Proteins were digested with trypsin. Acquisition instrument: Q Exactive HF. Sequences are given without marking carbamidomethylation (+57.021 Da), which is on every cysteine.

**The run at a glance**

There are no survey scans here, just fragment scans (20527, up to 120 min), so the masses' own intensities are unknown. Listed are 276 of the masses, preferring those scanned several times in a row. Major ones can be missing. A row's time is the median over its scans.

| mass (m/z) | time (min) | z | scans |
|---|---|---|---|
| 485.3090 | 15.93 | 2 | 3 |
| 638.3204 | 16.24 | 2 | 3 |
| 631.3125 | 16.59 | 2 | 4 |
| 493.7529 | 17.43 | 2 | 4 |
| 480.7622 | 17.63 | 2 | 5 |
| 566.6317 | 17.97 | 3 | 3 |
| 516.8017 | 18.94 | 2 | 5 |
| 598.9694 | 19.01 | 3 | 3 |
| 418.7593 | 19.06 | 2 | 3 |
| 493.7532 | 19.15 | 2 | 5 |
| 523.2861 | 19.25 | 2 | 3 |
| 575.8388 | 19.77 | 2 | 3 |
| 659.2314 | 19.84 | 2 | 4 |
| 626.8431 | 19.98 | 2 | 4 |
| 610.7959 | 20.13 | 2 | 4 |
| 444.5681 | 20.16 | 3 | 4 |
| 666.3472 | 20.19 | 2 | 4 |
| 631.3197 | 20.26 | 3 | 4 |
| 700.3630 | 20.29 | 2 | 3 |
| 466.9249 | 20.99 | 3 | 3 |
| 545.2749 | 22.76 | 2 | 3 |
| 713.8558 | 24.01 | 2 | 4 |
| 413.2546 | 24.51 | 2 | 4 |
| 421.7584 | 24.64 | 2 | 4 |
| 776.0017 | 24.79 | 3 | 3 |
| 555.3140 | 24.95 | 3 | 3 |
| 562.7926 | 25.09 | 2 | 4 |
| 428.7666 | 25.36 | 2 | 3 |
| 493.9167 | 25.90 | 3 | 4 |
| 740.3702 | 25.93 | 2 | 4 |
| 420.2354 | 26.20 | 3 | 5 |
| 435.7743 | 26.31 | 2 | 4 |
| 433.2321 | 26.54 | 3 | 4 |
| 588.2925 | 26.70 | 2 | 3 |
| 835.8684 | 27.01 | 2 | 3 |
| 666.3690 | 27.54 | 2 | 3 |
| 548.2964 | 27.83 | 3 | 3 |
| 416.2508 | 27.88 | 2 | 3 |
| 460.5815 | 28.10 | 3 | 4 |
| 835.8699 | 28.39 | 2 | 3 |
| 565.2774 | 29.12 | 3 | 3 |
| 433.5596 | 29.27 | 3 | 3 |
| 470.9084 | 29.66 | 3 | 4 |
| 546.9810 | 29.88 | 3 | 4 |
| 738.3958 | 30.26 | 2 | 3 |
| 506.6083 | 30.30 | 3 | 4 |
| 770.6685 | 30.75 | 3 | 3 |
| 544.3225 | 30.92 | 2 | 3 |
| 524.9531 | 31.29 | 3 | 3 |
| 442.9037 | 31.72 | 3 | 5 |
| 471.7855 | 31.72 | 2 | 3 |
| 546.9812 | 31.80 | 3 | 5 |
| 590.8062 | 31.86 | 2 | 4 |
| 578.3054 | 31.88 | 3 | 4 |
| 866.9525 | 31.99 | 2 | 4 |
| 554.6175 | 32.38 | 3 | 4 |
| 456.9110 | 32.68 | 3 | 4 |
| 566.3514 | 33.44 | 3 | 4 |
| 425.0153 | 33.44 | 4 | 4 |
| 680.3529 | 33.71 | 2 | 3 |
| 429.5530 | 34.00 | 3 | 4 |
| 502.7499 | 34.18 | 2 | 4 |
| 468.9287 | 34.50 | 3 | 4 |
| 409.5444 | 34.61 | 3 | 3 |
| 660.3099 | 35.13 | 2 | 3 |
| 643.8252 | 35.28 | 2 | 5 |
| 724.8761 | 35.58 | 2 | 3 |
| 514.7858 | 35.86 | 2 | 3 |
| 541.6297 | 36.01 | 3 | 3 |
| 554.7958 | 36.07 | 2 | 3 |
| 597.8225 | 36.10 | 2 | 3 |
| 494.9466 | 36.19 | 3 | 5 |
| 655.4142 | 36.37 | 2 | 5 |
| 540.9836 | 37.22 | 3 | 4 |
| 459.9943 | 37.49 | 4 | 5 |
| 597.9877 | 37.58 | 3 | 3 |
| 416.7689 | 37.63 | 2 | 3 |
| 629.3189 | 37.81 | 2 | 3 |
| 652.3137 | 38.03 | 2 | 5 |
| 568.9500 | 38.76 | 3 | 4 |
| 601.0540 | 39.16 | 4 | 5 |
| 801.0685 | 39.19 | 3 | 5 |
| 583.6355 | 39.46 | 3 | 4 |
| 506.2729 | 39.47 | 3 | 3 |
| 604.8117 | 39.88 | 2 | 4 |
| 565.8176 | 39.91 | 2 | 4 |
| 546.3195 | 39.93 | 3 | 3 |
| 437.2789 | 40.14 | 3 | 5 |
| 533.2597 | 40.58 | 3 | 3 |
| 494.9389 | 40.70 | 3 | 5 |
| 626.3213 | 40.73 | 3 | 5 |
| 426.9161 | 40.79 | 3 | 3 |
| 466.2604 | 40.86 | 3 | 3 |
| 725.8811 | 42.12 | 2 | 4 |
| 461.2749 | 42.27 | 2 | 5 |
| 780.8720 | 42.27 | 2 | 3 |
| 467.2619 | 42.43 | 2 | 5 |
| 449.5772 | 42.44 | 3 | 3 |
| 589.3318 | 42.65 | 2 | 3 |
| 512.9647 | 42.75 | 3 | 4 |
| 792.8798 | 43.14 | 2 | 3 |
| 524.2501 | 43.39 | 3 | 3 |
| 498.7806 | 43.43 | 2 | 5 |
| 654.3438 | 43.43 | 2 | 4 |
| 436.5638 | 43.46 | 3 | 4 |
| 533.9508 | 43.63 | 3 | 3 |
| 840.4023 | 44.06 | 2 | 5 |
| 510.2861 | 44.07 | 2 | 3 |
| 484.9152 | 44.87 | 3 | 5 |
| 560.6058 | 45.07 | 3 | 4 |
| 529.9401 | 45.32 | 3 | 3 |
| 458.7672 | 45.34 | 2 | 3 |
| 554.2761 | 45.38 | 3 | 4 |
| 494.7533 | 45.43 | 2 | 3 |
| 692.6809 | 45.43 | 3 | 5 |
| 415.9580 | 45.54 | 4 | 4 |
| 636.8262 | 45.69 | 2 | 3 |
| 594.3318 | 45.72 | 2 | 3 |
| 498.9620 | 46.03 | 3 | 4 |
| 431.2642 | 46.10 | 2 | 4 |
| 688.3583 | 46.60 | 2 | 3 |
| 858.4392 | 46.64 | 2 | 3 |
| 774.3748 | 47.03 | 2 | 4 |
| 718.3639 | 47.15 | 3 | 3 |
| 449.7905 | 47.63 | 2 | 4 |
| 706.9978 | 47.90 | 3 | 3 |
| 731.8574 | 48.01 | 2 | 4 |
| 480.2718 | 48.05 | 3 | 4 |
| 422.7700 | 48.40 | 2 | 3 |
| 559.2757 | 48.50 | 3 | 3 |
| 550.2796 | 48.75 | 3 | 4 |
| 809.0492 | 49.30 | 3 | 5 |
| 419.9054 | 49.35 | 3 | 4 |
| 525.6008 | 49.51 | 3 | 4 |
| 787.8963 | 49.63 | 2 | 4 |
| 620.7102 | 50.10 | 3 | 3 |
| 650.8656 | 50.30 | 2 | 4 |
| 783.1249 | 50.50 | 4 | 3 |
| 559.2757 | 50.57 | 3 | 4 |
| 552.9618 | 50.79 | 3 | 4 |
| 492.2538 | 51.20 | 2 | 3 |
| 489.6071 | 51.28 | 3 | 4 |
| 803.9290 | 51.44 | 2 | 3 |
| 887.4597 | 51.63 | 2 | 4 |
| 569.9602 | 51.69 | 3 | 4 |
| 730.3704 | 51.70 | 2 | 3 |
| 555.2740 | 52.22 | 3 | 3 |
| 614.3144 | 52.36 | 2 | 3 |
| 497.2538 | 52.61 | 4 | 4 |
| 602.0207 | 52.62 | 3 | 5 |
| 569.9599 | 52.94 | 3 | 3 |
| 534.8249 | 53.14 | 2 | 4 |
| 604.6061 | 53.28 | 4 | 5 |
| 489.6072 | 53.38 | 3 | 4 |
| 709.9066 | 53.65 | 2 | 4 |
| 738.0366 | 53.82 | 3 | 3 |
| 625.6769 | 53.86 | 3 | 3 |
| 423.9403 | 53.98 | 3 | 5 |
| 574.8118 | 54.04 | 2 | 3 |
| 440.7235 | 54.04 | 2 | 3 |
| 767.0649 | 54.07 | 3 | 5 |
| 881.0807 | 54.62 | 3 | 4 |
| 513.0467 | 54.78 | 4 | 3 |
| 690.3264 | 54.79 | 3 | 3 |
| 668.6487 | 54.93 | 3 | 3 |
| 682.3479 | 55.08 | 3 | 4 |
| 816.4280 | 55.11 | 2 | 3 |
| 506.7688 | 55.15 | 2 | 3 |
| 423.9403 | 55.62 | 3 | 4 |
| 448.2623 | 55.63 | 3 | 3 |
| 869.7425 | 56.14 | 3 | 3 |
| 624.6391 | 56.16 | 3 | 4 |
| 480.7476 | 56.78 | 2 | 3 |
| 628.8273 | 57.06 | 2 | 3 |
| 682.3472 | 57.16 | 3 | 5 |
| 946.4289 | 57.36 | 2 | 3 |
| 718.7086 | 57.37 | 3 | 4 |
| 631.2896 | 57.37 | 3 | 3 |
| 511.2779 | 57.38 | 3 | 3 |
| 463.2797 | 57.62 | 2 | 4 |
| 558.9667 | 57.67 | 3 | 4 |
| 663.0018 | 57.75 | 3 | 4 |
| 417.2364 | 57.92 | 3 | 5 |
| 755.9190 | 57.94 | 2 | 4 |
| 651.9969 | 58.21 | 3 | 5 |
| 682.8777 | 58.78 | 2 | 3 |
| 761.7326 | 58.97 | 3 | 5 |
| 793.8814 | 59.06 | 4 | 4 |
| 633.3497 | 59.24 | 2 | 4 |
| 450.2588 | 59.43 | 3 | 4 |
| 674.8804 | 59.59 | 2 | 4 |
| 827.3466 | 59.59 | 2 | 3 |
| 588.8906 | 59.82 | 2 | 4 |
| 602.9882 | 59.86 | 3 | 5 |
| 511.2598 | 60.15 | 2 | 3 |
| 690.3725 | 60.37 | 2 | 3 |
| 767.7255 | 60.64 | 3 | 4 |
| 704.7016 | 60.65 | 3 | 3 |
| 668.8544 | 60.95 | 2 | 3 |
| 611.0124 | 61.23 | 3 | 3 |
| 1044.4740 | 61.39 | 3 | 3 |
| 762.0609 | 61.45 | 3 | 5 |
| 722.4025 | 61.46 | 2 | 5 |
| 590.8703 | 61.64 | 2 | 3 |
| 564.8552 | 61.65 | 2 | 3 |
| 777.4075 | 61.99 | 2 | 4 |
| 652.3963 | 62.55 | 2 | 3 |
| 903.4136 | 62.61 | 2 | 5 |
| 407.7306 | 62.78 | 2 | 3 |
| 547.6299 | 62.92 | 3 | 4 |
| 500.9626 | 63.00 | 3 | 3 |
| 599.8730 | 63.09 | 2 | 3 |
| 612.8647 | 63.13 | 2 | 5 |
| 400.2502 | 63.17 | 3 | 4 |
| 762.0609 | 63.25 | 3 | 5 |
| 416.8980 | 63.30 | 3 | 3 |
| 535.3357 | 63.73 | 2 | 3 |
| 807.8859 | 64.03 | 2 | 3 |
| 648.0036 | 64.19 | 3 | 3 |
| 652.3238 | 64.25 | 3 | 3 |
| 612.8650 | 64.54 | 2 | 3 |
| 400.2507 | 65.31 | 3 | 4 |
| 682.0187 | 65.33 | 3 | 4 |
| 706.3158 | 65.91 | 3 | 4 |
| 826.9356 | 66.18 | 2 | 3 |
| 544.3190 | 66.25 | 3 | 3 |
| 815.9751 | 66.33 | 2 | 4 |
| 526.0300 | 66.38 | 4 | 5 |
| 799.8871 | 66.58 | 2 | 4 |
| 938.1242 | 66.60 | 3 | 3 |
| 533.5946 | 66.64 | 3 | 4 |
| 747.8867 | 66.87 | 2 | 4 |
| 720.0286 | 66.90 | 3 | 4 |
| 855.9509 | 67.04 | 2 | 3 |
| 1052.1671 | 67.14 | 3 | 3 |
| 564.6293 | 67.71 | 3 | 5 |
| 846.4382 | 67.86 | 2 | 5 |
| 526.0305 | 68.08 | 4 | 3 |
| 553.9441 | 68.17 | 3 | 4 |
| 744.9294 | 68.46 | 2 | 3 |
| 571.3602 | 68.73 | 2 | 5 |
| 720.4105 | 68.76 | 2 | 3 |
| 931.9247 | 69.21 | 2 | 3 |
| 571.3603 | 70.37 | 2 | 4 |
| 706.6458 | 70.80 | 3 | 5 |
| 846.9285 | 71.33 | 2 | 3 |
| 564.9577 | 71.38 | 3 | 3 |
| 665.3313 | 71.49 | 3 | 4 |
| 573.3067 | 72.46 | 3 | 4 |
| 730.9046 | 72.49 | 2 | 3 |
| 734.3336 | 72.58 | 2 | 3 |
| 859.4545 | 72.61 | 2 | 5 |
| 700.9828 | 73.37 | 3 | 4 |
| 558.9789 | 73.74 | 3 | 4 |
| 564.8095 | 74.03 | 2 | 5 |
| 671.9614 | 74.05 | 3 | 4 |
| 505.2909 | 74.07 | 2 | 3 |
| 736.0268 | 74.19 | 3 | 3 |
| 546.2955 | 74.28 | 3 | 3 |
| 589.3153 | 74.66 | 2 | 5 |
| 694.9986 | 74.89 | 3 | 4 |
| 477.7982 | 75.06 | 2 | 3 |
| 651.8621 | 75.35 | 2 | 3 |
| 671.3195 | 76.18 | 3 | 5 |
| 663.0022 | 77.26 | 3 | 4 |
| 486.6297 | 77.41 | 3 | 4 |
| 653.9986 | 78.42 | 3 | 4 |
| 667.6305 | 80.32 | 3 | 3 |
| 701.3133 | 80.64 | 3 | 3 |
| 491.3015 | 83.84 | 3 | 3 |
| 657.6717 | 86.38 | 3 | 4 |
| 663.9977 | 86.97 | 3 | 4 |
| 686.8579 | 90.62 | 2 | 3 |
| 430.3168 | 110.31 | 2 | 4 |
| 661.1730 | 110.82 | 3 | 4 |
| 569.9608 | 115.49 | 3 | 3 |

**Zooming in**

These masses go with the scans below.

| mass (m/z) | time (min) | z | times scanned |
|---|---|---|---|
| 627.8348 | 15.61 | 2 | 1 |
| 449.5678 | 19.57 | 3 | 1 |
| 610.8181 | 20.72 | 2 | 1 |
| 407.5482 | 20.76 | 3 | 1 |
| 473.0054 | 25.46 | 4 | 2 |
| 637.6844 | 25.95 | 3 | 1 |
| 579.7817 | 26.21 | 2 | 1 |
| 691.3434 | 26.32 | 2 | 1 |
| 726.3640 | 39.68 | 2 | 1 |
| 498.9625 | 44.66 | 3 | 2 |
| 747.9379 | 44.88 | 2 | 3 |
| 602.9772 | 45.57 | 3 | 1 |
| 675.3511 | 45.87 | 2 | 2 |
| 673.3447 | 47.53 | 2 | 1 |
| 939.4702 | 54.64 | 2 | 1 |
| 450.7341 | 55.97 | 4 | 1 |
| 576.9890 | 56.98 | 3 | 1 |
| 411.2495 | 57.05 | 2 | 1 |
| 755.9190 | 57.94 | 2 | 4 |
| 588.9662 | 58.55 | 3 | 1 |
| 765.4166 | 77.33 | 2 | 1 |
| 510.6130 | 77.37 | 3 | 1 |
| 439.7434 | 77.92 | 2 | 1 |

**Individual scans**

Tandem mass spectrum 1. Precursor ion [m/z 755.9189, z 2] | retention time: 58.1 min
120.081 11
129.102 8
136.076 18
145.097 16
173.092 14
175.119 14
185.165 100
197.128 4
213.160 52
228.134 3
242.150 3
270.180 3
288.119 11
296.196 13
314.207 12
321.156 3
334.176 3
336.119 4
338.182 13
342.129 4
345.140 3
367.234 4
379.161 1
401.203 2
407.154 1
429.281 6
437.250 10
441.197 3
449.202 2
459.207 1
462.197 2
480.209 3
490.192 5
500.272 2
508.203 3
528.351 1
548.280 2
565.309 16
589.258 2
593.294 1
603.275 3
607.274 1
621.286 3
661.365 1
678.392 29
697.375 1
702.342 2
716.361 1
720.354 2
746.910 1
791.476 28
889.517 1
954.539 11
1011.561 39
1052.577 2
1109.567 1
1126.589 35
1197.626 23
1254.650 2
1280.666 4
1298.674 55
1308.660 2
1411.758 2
Peaks accounted for: 175.119: y(1) +R; 338.182: y(2) +Y; 437.250: y(3) +V; 565.309: y(4) +Q; 678.392: y(5) +L; 791.476: y(6) +I; 954.539: y(7) +Y; 1011.561: y(8) +G; 1126.589: y(9) +D; 1197.626: y(10) +A; 1298.674: y(11) +T; 1411.758: y(12) +I; 213.160: b(2) +VI; 314.207: b(3) +T; 500.272: b(5) +AD; 720.354: b(7) +GY; 321.156: y(2)-NH3; 548.280: y(4)-NH3; 661.365: y(5)-NH3; 1109.567: y(9)-NH3; 1280.666: y(11)-H2O; 697.375: y(12)-H2O^2+; 296.196: b(3)-H2O; 367.234: b(4)-H2O; 702.342: b(7)-H2O; 185.165: a(2); 746.910: parent-H2O^2+; 145.097: internal TA-CO; 173.092: internal TA; 228.134: internal QV; 242.150: internal LQ; 288.119: internal TAD; 334.176: internal GYI; 336.119: internal DGY; 345.140: internal TADG; 401.203: internal ITAD; 407.154: internal ADGY; 449.202: internal DGYI; 136.076: imm Y
Candidate peptides:
1) VITADGYILQVYR (prob. 0.99)

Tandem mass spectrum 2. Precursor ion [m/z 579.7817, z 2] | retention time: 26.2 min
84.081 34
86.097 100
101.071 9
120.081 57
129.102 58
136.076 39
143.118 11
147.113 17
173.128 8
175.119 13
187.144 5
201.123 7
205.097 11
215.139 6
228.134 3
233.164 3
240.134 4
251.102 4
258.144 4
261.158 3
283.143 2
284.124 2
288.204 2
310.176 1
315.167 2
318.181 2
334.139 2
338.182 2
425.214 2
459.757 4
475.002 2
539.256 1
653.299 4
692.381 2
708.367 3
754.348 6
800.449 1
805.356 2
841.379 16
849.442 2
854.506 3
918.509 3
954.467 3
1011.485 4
Peaks accounted for: 175.119: y(1) +R; 338.182: y(2) +Y; 425.214: y(3) +S; 539.256: y(4) +N; 653.299: y(5) +N; 754.348: y(6) +T; 841.379: y(7) +S; 954.467: y(8) +L; 1011.485: y(9) +G; 205.097: b(2) +FG; 318.181: b(3) +L; 173.128: internal LS-CO; 201.123: internal LS; 240.134: internal GLS-H2O; 251.102: internal SY; 258.144: internal GLS; 86.097: imm L/I; 120.081: imm F; 136.076: imm Y
Candidate peptides:
1) FGLSTNNSYR (prob. 0.99)

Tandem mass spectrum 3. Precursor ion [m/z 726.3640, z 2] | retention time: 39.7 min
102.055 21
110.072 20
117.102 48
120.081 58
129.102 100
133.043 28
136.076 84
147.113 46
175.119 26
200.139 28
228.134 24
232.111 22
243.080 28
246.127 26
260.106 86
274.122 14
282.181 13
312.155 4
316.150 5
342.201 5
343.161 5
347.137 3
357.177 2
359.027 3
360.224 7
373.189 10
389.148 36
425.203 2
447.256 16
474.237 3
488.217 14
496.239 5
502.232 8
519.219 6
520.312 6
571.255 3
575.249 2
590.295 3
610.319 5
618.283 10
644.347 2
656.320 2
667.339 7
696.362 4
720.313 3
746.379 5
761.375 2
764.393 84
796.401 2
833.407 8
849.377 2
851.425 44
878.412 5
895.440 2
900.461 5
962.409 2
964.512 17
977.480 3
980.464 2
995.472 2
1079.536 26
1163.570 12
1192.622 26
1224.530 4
Peaks accounted for: 147.113: y(1) +K; 360.224: y(3) +NV; 447.256: y(4) +S; 610.319: y(5) +Y; 667.339: y(6) +G; 764.393: y(7) +P; 851.425: y(8) +S; 964.512: y(9) +L; 1079.536: y(10) +D; 1192.622: y(11) +L; 260.106: b(2) +VC; 373.189: b(3) +L; 488.217: b(4) +D; 129.102: y(1)-H2O; 746.379: y(7)-H2O; 833.407: y(8)-H2O; 232.111: a(2); 246.127: internal CL-CO; 274.122: internal CL; 316.150: internal DLS; 342.201: internal LDL; 389.148: internal CLD; 502.232: internal CLDL; 519.219: internal PGYSN; 133.043: imm C(cam); 136.076: imm Y
Candidate peptides:
1) VCLDLSPGYSNVK (prob. 0.99)

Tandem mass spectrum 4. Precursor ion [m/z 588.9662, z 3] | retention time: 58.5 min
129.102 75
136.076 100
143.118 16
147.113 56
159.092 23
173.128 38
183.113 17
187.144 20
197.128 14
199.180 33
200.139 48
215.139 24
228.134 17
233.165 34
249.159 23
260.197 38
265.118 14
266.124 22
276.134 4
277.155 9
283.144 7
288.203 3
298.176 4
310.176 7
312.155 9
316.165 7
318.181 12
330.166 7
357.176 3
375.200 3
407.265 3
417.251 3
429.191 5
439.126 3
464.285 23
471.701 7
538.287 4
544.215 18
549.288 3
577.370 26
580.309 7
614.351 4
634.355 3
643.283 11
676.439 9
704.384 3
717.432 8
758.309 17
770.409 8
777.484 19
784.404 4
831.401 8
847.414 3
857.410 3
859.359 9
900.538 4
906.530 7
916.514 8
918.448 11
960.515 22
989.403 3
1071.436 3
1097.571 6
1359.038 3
Peaks accounted for: 147.113: y(1) +K; 260.197: y(2) +L; 407.265: y(3) +F; 464.285: y(4) +G; 577.370: y(5) +I; 676.439: y(6) +V; 777.484: y(7) +T; 906.530: y(8) +E; 266.124: b(2) +HQ; 429.191: b(3) +Y; 544.215: b(4) +D; 643.283: b(5) +V; 758.309: b(6) +D; 859.359: b(7) +T; 129.102: y(1)-H2O; 1071.436: b(9)-H2O; 312.155: internal ETV-H2O; 318.181: internal IGF; 330.166: internal ETV; 417.251: internal VIGF; 136.076: imm Y
Candidate peptides:
1) HQYDVDTETVIGFLK (prob. 0.99)

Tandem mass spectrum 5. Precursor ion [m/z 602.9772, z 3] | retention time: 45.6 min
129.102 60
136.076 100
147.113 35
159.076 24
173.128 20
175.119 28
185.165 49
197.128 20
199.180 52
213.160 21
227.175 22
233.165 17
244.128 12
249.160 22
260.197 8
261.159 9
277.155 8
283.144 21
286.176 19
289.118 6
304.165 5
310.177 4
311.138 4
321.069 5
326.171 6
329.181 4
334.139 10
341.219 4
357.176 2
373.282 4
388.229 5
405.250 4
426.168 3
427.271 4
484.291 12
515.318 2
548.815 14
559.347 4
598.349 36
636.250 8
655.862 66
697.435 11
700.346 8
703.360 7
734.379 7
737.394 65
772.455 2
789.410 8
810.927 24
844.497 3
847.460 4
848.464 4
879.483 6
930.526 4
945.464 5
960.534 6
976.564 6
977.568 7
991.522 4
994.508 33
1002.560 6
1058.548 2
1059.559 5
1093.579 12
Peaks accounted for: 175.119: y(1) +R; 388.229: y(4) +VGG; 697.435: y(7) +PVI; 427.271: y(8)^2+ +R; 548.815: y(10)^2+ +QD; 598.349: y(11)^2+ +V; 655.862: y(12)^2+ +D; 737.394: y(13)^2+ +Y; 810.927: y(14)^2+ +F; 334.139: b(3) +DAF; 484.291: y(5)-NH3; 159.076: a(2); 426.168: internal FYD; 136.076: imm Y
Candidate peptides:
1) DAFYDVQDRPVIVGGR (prob. 0.99)

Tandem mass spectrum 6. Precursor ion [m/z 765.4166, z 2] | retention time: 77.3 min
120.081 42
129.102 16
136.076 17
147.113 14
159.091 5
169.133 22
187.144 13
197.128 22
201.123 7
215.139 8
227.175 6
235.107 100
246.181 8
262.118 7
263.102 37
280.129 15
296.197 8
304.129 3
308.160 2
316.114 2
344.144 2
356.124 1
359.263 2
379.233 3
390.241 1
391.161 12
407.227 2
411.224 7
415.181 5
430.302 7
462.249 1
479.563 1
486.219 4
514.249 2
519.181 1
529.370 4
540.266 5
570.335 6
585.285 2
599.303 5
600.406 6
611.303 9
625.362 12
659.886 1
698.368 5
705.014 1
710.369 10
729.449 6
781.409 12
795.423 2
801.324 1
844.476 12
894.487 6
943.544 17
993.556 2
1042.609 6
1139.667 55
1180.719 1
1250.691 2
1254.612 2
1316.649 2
Peaks accounted for: 147.113: y(1) +K; 246.181: y(2) +V; 359.263: y(3) +L; 430.302: y(4) +A; 529.370: y(5) +V; 600.406: y(6) +A; 729.449: y(7) +E; 844.476: y(8) +D; 943.544: y(9) +V; 1042.609: y(10) +V; 1139.667: y(11) +P; 570.335: y(11)^2+; 263.102: b(2) +DF; 391.161: b(3) +Q; 129.102: y(1)-H2O; 1250.691: y(12)-NH3; 625.362: y(12)-H2O^2+; 235.107: a(2); 169.133: internal PV-CO; 197.128: internal PV; 296.197: internal PVV; 316.114: internal DEA; 344.144: internal VDE; 411.224: internal PVVD; 415.181: internal VDEA; 540.266: internal PVVDE; 611.303: internal PVVDEA; 120.081: imm F
Candidate peptides:
1) DFQPVVDEAVALVK (prob. 0.99)

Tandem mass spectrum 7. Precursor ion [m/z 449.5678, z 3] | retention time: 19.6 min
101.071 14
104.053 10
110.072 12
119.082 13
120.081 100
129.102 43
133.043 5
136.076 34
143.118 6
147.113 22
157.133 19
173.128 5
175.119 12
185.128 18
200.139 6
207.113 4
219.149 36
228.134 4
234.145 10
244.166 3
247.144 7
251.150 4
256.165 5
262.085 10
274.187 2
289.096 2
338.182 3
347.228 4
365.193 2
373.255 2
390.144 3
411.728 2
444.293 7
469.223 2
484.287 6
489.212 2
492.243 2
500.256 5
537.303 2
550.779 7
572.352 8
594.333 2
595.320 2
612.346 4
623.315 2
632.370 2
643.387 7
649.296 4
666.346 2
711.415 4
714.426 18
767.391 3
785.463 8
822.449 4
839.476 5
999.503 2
Peaks accounted for: 147.113: y(1) +K; 234.145: y(2) +S; 347.228: y(3) +L; 484.287: y(4) +H; 612.346: y(5) +Q; 711.415: y(6) +V; 839.476: y(7) +Q; 999.503: y(8) +C; 500.256: y(8)^2+; 550.779: y(9)^2+ +T; 247.144: b(2) +FV; 129.102: y(1)-H2O; 594.333: y(5)-H2O; 595.320: y(5)-NH3; 822.449: y(7)-NH3; 411.728: y(7)-NH3^2+; 219.149: a(2); 200.139: internal QV-CO; 228.134: internal QV; 251.150: internal HL; 262.085: internal TC; 289.096: internal CQ; 338.182: internal HLS; 365.193: internal VQH; 390.144: internal TCQ; 489.212: internal VTCQ; 101.071: imm Q; 110.072: imm H; 120.081: imm F; 133.043: imm C(cam)
Candidate peptides:
1) FVTCQVQHLSK (prob. 0.99)

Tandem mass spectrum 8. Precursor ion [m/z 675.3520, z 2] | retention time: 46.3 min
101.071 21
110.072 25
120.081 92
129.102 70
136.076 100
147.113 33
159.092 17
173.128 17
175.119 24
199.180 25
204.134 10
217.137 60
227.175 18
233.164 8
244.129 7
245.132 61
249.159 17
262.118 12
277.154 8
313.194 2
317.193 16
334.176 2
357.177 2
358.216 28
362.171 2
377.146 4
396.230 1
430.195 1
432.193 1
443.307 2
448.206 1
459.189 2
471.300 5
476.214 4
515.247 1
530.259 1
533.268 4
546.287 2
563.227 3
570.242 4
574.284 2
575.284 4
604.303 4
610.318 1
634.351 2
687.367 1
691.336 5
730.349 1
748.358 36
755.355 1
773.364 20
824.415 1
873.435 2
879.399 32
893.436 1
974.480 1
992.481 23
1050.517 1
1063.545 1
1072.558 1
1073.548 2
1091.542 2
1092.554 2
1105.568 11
Peaks accounted for: 175.119: y(1) +R; 317.193: y(3) +AA; 533.268: y(5) +TD; 604.303: y(6) +A; 691.336: y(7) +S; 748.358: y(8) +G; 879.399: y(9) +M; 992.481: y(10) +L; 1105.568: y(11) +I; 245.132: b(2) +MI; 358.216: b(3) +I; 471.300: b(4) +L; 730.349: y(8)-H2O; 974.480: y(10)-H2O; 217.137: a(2); 443.307: a(4)
Candidate peptides:
1) MIILMGSATDAAR (prob. 0.99)

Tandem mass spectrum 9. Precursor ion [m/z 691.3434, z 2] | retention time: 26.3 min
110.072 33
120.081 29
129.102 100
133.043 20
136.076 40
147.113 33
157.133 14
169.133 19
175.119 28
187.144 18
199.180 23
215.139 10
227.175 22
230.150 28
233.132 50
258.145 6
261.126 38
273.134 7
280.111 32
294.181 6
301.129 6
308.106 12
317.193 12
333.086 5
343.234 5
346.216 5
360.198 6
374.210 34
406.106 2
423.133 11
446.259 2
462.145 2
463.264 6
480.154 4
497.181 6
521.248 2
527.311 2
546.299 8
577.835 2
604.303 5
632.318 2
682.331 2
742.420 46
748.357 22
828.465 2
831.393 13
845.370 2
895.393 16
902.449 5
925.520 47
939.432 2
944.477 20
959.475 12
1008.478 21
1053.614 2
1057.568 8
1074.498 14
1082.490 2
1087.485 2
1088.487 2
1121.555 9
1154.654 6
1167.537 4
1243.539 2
Against scan 8, this peptide measures about 31.98 Da heavier. The peaks in common include scan 8's y(1), y(3), y(6) and y(8).
Peaks accounted for: 175.119: y(1) +R; 317.193: y(3) +AA; 604.303: y(6) +ATD; 748.357: y(8) +GS; 895.393: y(9) +M[Oxidation]; 1008.478: y(10) +L; 1121.555: y(11) +I; 261.126: b(2) +M[Oxidation]I; 374.210: b(3) +I; 831.393: y(9)-CH4SO; 944.477: y(10)-CH4SO; 1057.568: y(11)-CH4SO; 233.132: a(2); 346.216: a(3); 682.331: parent-H2O^2+
Candidate peptides:
1) M[Oxidation]IILM[Oxidation]GSATDAAR (prob. 0.99)

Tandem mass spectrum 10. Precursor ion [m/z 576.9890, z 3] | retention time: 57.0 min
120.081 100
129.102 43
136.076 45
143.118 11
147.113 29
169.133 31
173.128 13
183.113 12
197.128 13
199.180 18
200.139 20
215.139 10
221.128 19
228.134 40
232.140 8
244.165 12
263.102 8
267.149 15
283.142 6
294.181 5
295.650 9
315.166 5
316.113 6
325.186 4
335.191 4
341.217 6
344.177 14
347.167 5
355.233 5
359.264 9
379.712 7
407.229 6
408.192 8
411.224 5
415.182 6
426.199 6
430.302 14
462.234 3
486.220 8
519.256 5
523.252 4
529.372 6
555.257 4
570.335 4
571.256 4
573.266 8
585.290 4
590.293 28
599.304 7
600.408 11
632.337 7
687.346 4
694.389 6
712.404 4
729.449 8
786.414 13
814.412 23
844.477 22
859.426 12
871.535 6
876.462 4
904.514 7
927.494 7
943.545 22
Relative to scan 6, the neutral mass is about 199.13 Da heavier. Recurring here: that scan's y(3), y(4), y(5), y(6), y(7), y(8), y(9) and y(11)^2+. Shifted by that mass: that scan's b(2) to 462.234 (b(4) here), b(3) to 590.293 (b(5) here).
Peaks accounted for: 147.113: y(1) +K; 359.264: y(3) +LV; 430.302: y(4) +A; 529.372: y(5) +V; 600.408: y(6) +A; 729.449: y(7) +E; 844.477: y(8) +D; 943.545: y(9) +V; 570.335: y(11)^2+ +PV; 200.139: b(2) +AK; 315.166: b(3) +D; 462.234: b(4) +F; 590.293: b(5) +Q; 295.650: b(5)^2+; 687.346: b(6) +P; 344.177: b(6)^2+; 786.414: b(7) +V; 129.102: y(1)-H2O; 183.113: b(2)-NH3; 573.266: b(5)-NH3; 169.133: internal PV-CO; 197.128: internal PV; 263.102: internal DF; 316.113: internal DEA; 325.186: internal QPV; 355.233: internal AVAL; 411.224: internal PVVD; 415.182: internal VDEA; 519.256: internal KDFQ; 120.081: imm F
Candidate peptides:
1) AKDFQPVVDEAVALVK (prob. 0.99)

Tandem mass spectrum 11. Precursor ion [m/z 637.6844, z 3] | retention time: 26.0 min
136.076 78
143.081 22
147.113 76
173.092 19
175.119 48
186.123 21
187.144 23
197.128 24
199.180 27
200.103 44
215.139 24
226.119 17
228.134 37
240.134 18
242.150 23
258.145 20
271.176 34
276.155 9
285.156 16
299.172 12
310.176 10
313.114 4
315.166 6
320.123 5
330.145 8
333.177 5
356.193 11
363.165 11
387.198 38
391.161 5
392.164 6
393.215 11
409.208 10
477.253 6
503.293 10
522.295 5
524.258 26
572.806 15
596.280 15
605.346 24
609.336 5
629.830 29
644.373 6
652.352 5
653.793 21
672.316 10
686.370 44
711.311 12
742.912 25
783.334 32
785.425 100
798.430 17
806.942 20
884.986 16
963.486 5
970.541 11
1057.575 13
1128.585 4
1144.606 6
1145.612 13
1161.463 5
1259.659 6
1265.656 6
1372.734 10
Peaks accounted for: 175.119: y(1) +R; 503.293: y(5); 785.425: y(8) +PGQ; 393.215: y(8)^2+; 970.541: y(10) +GK; 1057.575: y(11) +S; 1144.606: y(12) +S; 572.806: y(12)^2+; 629.830: y(13)^2+ +N; 686.370: y(14)^2+ +L; 742.912: y(15)^2+ +I; 806.942: y(16)^2+ +Q; 884.986: y(18)^2+ +GV; 143.081: b(2) +AA; 200.103: b(3) +G; 299.172: b(4) +V; 271.176: y(2)-NH3; 798.430: y(16)-NH3^2+; 228.134: internal AGV; 285.156: internal GVQ; 315.166: internal LNS; 356.193: internal AGVQ
Candidate peptides:
1) AAGVQILNSSGKPGQGASIR (prob. 0.99)

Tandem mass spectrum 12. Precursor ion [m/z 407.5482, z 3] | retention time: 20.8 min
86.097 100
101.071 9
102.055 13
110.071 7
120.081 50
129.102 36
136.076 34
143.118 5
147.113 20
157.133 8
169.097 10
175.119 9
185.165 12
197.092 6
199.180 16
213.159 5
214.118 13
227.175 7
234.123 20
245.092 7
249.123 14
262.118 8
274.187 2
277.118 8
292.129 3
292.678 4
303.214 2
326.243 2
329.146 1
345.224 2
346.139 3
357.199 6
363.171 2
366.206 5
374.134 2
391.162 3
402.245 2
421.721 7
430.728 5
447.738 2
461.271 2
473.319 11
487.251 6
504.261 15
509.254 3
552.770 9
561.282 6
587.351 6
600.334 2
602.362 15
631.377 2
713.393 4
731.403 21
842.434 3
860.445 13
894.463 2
Peaks accounted for: 147.113: y(1) +K; 303.214: y(2) +R; 473.319: y(4) +GL; 602.362: y(5) +E; 731.403: y(6) +E; 366.206: y(6)^2+; 860.445: y(7) +E; 430.728: y(7)^2+; 504.261: y(8)^2+ +F; 561.282: y(9)^2+ +N; 214.118: b(2) +VN; 129.102: y(1)-H2O; 292.678: y(5)-H2O^2+; 713.393: y(6)-H2O; 357.199: y(6)-H2O^2+; 842.434: y(7)-H2O; 421.721: y(7)-H2O^2+; 552.770: y(9)-NH3^2+; 197.092: b(2)-NH3; 234.123: internal NF-CO; 249.123: internal FE-CO; 262.118: internal NF; 277.118: internal FE; 391.162: internal NFE; 86.097: imm L/I; 102.055: imm E; 120.081: imm F
Candidate peptides:
1) VNFEEEGLRK (prob. 0.99)

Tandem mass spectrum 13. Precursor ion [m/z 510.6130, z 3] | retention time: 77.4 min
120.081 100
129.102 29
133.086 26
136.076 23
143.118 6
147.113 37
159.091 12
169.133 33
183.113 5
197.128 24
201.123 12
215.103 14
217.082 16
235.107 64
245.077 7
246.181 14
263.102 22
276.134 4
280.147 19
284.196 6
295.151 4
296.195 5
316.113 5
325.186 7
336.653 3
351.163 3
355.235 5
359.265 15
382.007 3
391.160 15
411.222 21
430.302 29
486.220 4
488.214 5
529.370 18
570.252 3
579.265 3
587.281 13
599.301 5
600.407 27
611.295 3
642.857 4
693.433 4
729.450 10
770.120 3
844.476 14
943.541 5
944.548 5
The same neutral mass as scan 6, at another charge and at about the same time. The peaks in common include scan 6's y(2), y(3), y(4), y(5), y(6), y(7), y(8) and y(9).
Peaks accounted for: 147.113: y(1) +K; 246.181: y(2) +V; 359.265: y(3) +L; 430.302: y(4) +A; 529.370: y(5) +V; 600.407: y(6) +A; 729.450: y(7) +E; 844.476: y(8) +D; 943.541: y(9) +V; 263.102: b(2) +DF; 391.160: b(3) +Q; 488.214: b(4) +P; 587.281: b(5) +V; 129.102: y(1)-H2O; 570.252: b(5)-NH3; 235.107: a(2); 169.133: internal PV-CO; 197.128: internal PV; 215.103: internal VD; 217.082: internal DE-CO; 245.077: internal DE; 276.134: internal FQ; 284.196: internal VAL; 296.195: internal PVV; 316.113: internal DEA; 325.186: internal QPV; 355.235: internal AVAL; 411.222: internal PVVD; 120.081: imm F; 944.548: y(9) M+1
Candidate peptides:
1) DFQPVVDEAVALVK (prob. 0.99)

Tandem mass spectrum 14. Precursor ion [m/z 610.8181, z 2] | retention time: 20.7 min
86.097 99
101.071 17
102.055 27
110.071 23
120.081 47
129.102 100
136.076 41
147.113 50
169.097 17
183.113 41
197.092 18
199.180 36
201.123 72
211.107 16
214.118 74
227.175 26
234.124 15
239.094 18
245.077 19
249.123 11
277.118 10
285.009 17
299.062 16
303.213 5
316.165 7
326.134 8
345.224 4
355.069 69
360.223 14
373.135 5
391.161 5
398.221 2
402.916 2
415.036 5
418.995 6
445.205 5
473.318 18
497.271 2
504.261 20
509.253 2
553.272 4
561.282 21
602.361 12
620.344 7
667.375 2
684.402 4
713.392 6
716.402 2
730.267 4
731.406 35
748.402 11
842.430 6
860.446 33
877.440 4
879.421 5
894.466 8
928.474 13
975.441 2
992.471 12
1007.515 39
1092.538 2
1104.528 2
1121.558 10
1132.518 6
Same neutral mass as scan 12, in a different charge state and at about the same time. The peaks in common include scan 12's y(1), y(2), y(4), y(5), y(6), y(7), y(8)^2+ and y(9)^2+.
Peaks accounted for: 147.113: y(1) +K; 303.213: y(2) +R; 473.318: y(4) +GL; 602.361: y(5) +E; 731.406: y(6) +E; 860.446: y(7) +E; 1007.515: y(8) +F; 504.261: y(8)^2+; 1121.558: y(9) +N; 561.282: y(9)^2+; 214.118: b(2) +VN; 129.102: y(1)-H2O; 713.392: y(6)-H2O; 842.430: y(7)-H2O; 1104.528: y(9)-NH3; 197.092: b(2)-NH3; 391.161: internal NFE; 86.097: imm L/I; 102.055: imm E; 120.081: imm F
Candidate peptides:
1) VNFEEEGLRK (prob. 0.99)

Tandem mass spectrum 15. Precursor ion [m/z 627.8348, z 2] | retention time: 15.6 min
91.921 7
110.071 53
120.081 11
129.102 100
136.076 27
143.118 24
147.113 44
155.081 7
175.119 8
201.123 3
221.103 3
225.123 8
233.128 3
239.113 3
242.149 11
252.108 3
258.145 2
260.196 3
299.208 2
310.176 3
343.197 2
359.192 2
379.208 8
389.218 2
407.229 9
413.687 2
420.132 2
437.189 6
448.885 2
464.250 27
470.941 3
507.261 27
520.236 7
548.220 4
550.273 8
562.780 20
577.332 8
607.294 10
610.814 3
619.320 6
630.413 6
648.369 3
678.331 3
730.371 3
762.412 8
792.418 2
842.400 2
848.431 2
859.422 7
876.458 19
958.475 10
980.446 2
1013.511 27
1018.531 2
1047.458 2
Peaks accounted for: 147.113: y(1) +K; 310.176: y(2) +Y; 407.229: y(3) +P; 464.250: y(4) +G; 577.332: y(5) +I; 648.369: y(6) +A; 762.412: y(7) +N; 876.458: y(8) +N; 1013.511: y(9) +H; 507.261: y(9)^2+; 242.149: b(2) +IQ; 379.208: b(3) +H; 607.294: b(5) +NN; 678.331: b(6) +A; 848.431: b(8) +IG; 129.102: y(1)-H2O; 389.218: y(3)-H2O; 859.422: y(8)-NH3; 562.780: y(10)-NH3^2+; 225.123: b(2)-NH3; 619.320: parent-NH3^2+; 155.081: internal GP; 252.108: internal HN; 437.189: internal HNNA; 110.071: imm H; 136.076: imm Y
Candidate peptides:
1) IQHNNAIGPYK (prob. 0.99)

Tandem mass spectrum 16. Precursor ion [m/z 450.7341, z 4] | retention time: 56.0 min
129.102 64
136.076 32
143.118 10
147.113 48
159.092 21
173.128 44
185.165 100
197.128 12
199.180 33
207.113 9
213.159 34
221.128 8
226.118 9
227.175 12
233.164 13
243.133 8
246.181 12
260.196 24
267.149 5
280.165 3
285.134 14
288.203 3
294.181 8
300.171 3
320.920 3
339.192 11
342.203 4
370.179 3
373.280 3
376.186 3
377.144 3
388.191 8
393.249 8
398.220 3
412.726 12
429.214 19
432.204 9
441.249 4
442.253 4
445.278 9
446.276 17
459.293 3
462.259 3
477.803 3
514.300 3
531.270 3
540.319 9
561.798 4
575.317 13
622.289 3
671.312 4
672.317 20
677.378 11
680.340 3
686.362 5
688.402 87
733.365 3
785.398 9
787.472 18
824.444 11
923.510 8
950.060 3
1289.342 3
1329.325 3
Peaks accounted for: 147.113: y(1) +K; 246.181: y(2) +V; 393.249: y(3) +F; 197.128: y(3)^2+; 540.319: y(4) +F; 677.378: y(5) +H; 339.192: y(5)^2+; 824.444: y(6) +F; 412.726: y(6)^2+; 923.510: y(7) +V; 462.259: y(7)^2+; 377.144: b(3) +FND; 129.102: y(1)-H2O; 622.289: b(11)-NH3^2+
Candidate peptides:
1) FNDKGDSLVFHFFVK (prob. 0.99)

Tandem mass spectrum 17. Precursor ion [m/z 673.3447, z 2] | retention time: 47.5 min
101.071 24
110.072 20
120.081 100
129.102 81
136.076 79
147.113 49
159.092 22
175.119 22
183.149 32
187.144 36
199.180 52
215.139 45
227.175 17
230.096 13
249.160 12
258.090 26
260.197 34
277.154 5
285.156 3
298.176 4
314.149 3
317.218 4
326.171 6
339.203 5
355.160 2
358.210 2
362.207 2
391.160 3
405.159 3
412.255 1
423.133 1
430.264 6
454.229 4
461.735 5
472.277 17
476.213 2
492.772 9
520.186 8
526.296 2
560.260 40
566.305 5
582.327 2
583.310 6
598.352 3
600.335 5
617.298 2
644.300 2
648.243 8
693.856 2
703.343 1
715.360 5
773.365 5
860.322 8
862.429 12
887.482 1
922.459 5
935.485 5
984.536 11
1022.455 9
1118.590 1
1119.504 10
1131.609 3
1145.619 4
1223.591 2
Peaks accounted for: 147.113: y(1) +K; 260.197: y(2) +L; 472.277: y(4) +PD; 600.335: y(5) +Q; 715.360: y(6) +D; 862.429: y(7) +F; 1022.455: y(8) +C; 1119.504: y(9) +P; 560.260: y(9)^2+; 227.175: b(2) +II; 129.102: y(1)-H2O; 582.327: y(5)-H2O; 583.310: y(5)-NH3; 199.180: a(2); 326.171: internal PDL; 391.160: internal FDQ; 405.159: internal PCF; 423.133: internal CFD; 454.229: internal QPDL; 520.186: internal PCFD; 648.243: internal PCFDQ; 101.071: imm Q; 120.081: imm F
Candidate peptides:
1) IIPCFDQPDLK (prob. 0.99)

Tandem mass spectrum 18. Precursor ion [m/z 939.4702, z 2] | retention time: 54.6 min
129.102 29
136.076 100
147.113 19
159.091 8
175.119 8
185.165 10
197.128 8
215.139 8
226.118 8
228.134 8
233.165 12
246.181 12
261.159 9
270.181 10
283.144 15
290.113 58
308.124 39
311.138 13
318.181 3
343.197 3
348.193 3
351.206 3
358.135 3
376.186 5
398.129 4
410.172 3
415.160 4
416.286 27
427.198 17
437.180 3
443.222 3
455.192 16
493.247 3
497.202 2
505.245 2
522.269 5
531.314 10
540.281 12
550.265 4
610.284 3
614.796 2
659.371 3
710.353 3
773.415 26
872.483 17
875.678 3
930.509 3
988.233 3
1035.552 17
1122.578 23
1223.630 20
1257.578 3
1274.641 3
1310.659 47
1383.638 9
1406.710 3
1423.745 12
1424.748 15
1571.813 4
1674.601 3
Peaks accounted for: 147.113: y(1) +K; 246.181: y(2) +V; 416.286: y(4) +GI; 531.314: y(5) +D; 659.371: y(6) +Q; 773.415: y(7) +N; 872.483: y(8) +V; 1035.552: y(9) +Y; 1122.578: y(10) +S; 1223.630: y(11) +T; 1310.659: y(12) +S; 1423.745: y(13) +L; 308.124: b(3) +GSY; 455.192: b(4) +F; 129.102: y(1)-H2O; 1406.710: y(13)-NH3; 290.113: b(3)-H2O; 437.180: b(4)-H2O; 550.265: b(5)-H2O; 427.198: a(4); 233.165: internal FL-CO; 261.159: internal FL; 270.181: internal GIV; 283.144: internal YF-CO; 311.138: internal YF; 348.193: internal FLS; 358.135: internal NQD; 415.160: internal NQDG; 136.076: imm Y; 1424.748: y(13) M+1
Candidate peptides:
1) GSYFLSTSYVNQDGIVK (prob. 0.99)

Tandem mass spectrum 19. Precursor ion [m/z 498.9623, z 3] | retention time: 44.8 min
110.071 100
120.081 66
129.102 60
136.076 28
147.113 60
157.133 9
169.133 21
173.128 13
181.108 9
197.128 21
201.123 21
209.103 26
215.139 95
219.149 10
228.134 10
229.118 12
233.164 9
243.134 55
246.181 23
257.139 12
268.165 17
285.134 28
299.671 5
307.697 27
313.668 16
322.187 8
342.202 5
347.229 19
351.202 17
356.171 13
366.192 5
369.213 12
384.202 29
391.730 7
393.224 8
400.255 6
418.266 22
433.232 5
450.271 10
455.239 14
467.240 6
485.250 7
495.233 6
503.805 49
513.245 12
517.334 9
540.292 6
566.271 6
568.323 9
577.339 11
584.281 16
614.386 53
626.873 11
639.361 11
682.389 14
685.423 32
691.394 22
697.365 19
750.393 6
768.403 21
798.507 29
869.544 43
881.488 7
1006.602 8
Peaks accounted for: 147.113: y(1) +K; 246.181: y(2) +V; 347.229: y(3) +T; 418.266: y(4) +A; 517.334: y(5) +V; 614.386: y(6) +P; 307.697: y(6)^2+; 685.423: y(7) +A; 798.507: y(8) +L; 869.544: y(9) +A; 1006.602: y(10) +H; 503.805: y(10)^2+; 577.339: y(11)^2+ +F; 626.873: y(12)^2+ +V; 691.394: y(13)^2+ +E; 243.134: b(2) +IE; 342.202: b(3) +V; 313.668: b(5)^2+ +FH; 697.365: b(6) +A; 881.488: b(8) +LA; 129.102: y(1)-H2O; 400.255: y(4)-H2O; 201.123: y(4)-NH3^2+; 682.389: y(13)-H2O^2+; 215.139: a(2); 169.133: internal PV-CO; 181.108: internal HA-CO; 197.128: internal PV; 209.103: internal HA; 229.118: internal EV; 257.139: internal FH-CO; 268.165: internal APV; 285.134: internal FH; 322.187: internal HAL; 356.171: internal FHA; 369.213: internal PVAT; 384.202: internal VFH; 393.224: internal HALA; 455.239: internal VFHA; 513.245: internal EVFH; 110.071: imm H; 120.081: imm F
Candidate peptides:
1) IEVFHALAPVATVK (prob. 0.99)

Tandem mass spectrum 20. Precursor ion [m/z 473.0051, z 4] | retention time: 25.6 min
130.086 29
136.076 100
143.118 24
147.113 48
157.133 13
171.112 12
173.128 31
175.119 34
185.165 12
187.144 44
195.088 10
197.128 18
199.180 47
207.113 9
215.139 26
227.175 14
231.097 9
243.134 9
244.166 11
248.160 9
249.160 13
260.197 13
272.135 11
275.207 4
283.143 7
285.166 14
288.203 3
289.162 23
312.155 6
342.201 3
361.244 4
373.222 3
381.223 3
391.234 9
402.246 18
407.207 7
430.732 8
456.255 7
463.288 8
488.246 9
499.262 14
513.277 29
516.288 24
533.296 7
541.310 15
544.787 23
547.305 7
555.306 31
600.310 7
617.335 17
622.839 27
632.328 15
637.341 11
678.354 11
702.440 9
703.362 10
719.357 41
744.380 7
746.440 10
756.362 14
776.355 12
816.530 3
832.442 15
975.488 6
Peaks accounted for: 175.119: y(1) +R; 289.162: y(2) +N; 402.246: y(3) +L; 516.288: y(4) +N; 617.335: y(5) +T; 632.328: y(10)^2+; 285.166: b(2) +RQ; 513.277: b(4) +LD; 456.255: b(7)^2+ +IER; 555.306: b(9)^2+ +PT; 744.380: b(12)^2+ +YTN; 272.135: y(2)-NH3; 499.262: y(4)-NH3; 600.310: y(5)-NH3; 381.223: b(3)-NH3; 678.354: b(11)-H2O^2+; 342.201: internal LDI; 136.076: imm Y
Candidate peptides:
1) RQLDIERPTYTNLNR (prob. 0.99)

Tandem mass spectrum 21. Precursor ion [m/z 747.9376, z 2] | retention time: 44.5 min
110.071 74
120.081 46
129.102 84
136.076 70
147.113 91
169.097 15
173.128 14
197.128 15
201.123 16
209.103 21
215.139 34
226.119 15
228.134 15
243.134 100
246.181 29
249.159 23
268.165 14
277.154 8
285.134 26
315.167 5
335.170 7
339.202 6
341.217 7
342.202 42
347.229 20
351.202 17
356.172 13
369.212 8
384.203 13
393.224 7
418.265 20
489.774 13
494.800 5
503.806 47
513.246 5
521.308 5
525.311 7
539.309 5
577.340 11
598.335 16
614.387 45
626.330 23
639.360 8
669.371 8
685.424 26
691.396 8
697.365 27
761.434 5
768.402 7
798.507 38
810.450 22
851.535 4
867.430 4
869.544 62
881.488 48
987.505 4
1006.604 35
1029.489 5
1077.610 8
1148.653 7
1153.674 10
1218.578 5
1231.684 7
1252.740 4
The same neutral mass as scan 19, in a different charge state and at about the same time. Recurring here: that scan's y(6), y(7), y(8), y(9), y(10), y(10)^2+, y(11)^2+ and y(13)^2+.
Peaks accounted for: 147.113: y(1) +K; 246.181: y(2) +V; 347.229: y(3) +T; 418.265: y(4) +A; 614.387: y(6) +PV; 685.424: y(7) +A; 798.507: y(8) +L; 869.544: y(9) +A; 1006.604: y(10) +H; 503.806: y(10)^2+; 1153.674: y(11) +F; 577.340: y(11)^2+; 1252.740: y(12) +V; 691.396: y(13)^2+ +E; 243.134: b(2) +IE; 342.202: b(3) +V; 626.330: b(5) +FH; 697.365: b(6) +A; 810.450: b(7) +L; 881.488: b(8) +A; 489.774: b(9)^2+ +P; 1077.610: b(10) +V; 539.309: b(10)^2+; 1148.653: b(11) +A; 129.102: y(1)-H2O; 851.535: y(9)-H2O; 494.800: y(10)-H2O^2+; 1231.684: b(12)-H2O; 215.139: a(2); 598.335: a(5); 669.371: a(6); 169.097: internal AP; 173.128: internal TV-CO; 197.128: internal PV; 201.123: internal TV; 209.103: internal HA; 268.165: internal APV; 285.134: internal FH; 339.202: internal APVA; 356.172: internal FHA; 369.212: internal PVAT; 384.203: internal VFH; 393.224: internal HALA; 513.246: internal EVFH; 110.071: imm H; 120.081: imm F
Candidate peptides:
1) IEVFHALAPVATVK (prob. 0.99)

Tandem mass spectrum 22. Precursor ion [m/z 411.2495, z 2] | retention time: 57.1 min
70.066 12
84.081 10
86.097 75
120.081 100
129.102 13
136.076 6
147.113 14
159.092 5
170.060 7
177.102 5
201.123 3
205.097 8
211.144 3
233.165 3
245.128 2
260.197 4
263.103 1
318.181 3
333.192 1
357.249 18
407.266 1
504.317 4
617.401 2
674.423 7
Peaks accounted for: 147.113: y(1) +K; 260.197: y(2) +L; 357.249: y(3) +P; 504.317: y(4) +F; 617.401: y(5) +L; 674.423: y(6) +G; 205.097: b(2) +FG; 318.181: b(3) +L; 129.102: y(1)-H2O; 177.102: a(2); 211.144: internal PL; 245.128: internal FP; 70.066: imm P; 84.081: imm K-NH3; 86.097: imm L/I; 120.081: imm F
Candidate peptides:
1) FGLFPLK (prob. 0.99)

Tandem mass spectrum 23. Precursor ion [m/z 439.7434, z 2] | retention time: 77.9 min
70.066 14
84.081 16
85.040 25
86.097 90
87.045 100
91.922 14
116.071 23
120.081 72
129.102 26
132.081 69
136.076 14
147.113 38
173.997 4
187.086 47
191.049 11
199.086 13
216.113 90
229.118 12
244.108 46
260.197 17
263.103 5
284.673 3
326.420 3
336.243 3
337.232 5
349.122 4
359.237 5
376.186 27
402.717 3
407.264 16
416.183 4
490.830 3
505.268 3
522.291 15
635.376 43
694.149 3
Peaks accounted for: 147.113: y(1) +K; 260.197: y(2) +L; 407.264: y(3) +F; 522.291: y(4) +D; 635.376: y(5) +L; 244.108: b(2) +GW; 129.102: y(1)-H2O; 505.268: y(4)-NH3; 402.717: y(6)-NH3^2+; 216.113: a(2); 229.118: internal LD; 263.103: internal DF; 376.186: internal LDF; 84.081: imm K-NH3; 86.097: imm L/I; 120.081: imm F
Candidate peptides:
1) GWLDFLK (prob. 0.99)

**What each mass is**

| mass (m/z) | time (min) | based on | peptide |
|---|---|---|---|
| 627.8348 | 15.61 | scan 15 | IQHNNAIGPYK |
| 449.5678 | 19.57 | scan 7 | FVTCQVQHLSK |
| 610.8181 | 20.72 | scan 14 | VNFEEEGLRK |
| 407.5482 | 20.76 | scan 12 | VNFEEEGLRK |
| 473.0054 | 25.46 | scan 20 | RQLDIERPTYTNLNR |
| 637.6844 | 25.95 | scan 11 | AAGVQILNSSGKPGQGASIR |
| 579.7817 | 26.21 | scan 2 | FGLSTNNSYR |
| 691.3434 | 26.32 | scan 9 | M[Oxidation]IILM[Oxidation]GSATDAAR |
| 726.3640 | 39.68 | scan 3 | VCLDLSPGYSNVK |
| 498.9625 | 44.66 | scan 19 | IEVFHALAPVATVK |
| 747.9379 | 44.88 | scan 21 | IEVFHALAPVATVK |
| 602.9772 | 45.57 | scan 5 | DAFYDVQDRPVIVGGR |
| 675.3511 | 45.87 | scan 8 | MIILMGSATDAAR |
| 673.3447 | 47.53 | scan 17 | IIPCFDQPDLK |
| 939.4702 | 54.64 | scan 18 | GSYFLSTSYVNQDGIVK |
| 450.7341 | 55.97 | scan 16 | FNDKGDSLVFHFFVK |
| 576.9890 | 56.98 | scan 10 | AKDFQPVVDEAVALVK |
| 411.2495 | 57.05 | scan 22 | FGLFPLK |
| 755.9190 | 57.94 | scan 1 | VITADGYILQVYR |
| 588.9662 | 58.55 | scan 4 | HQYDVDTETVIGFLK |
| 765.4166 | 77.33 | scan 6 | DFQPVVDEAVALVK |
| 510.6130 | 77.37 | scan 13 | DFQPVVDEAVALVK |
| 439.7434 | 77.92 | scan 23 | GWLDFLK |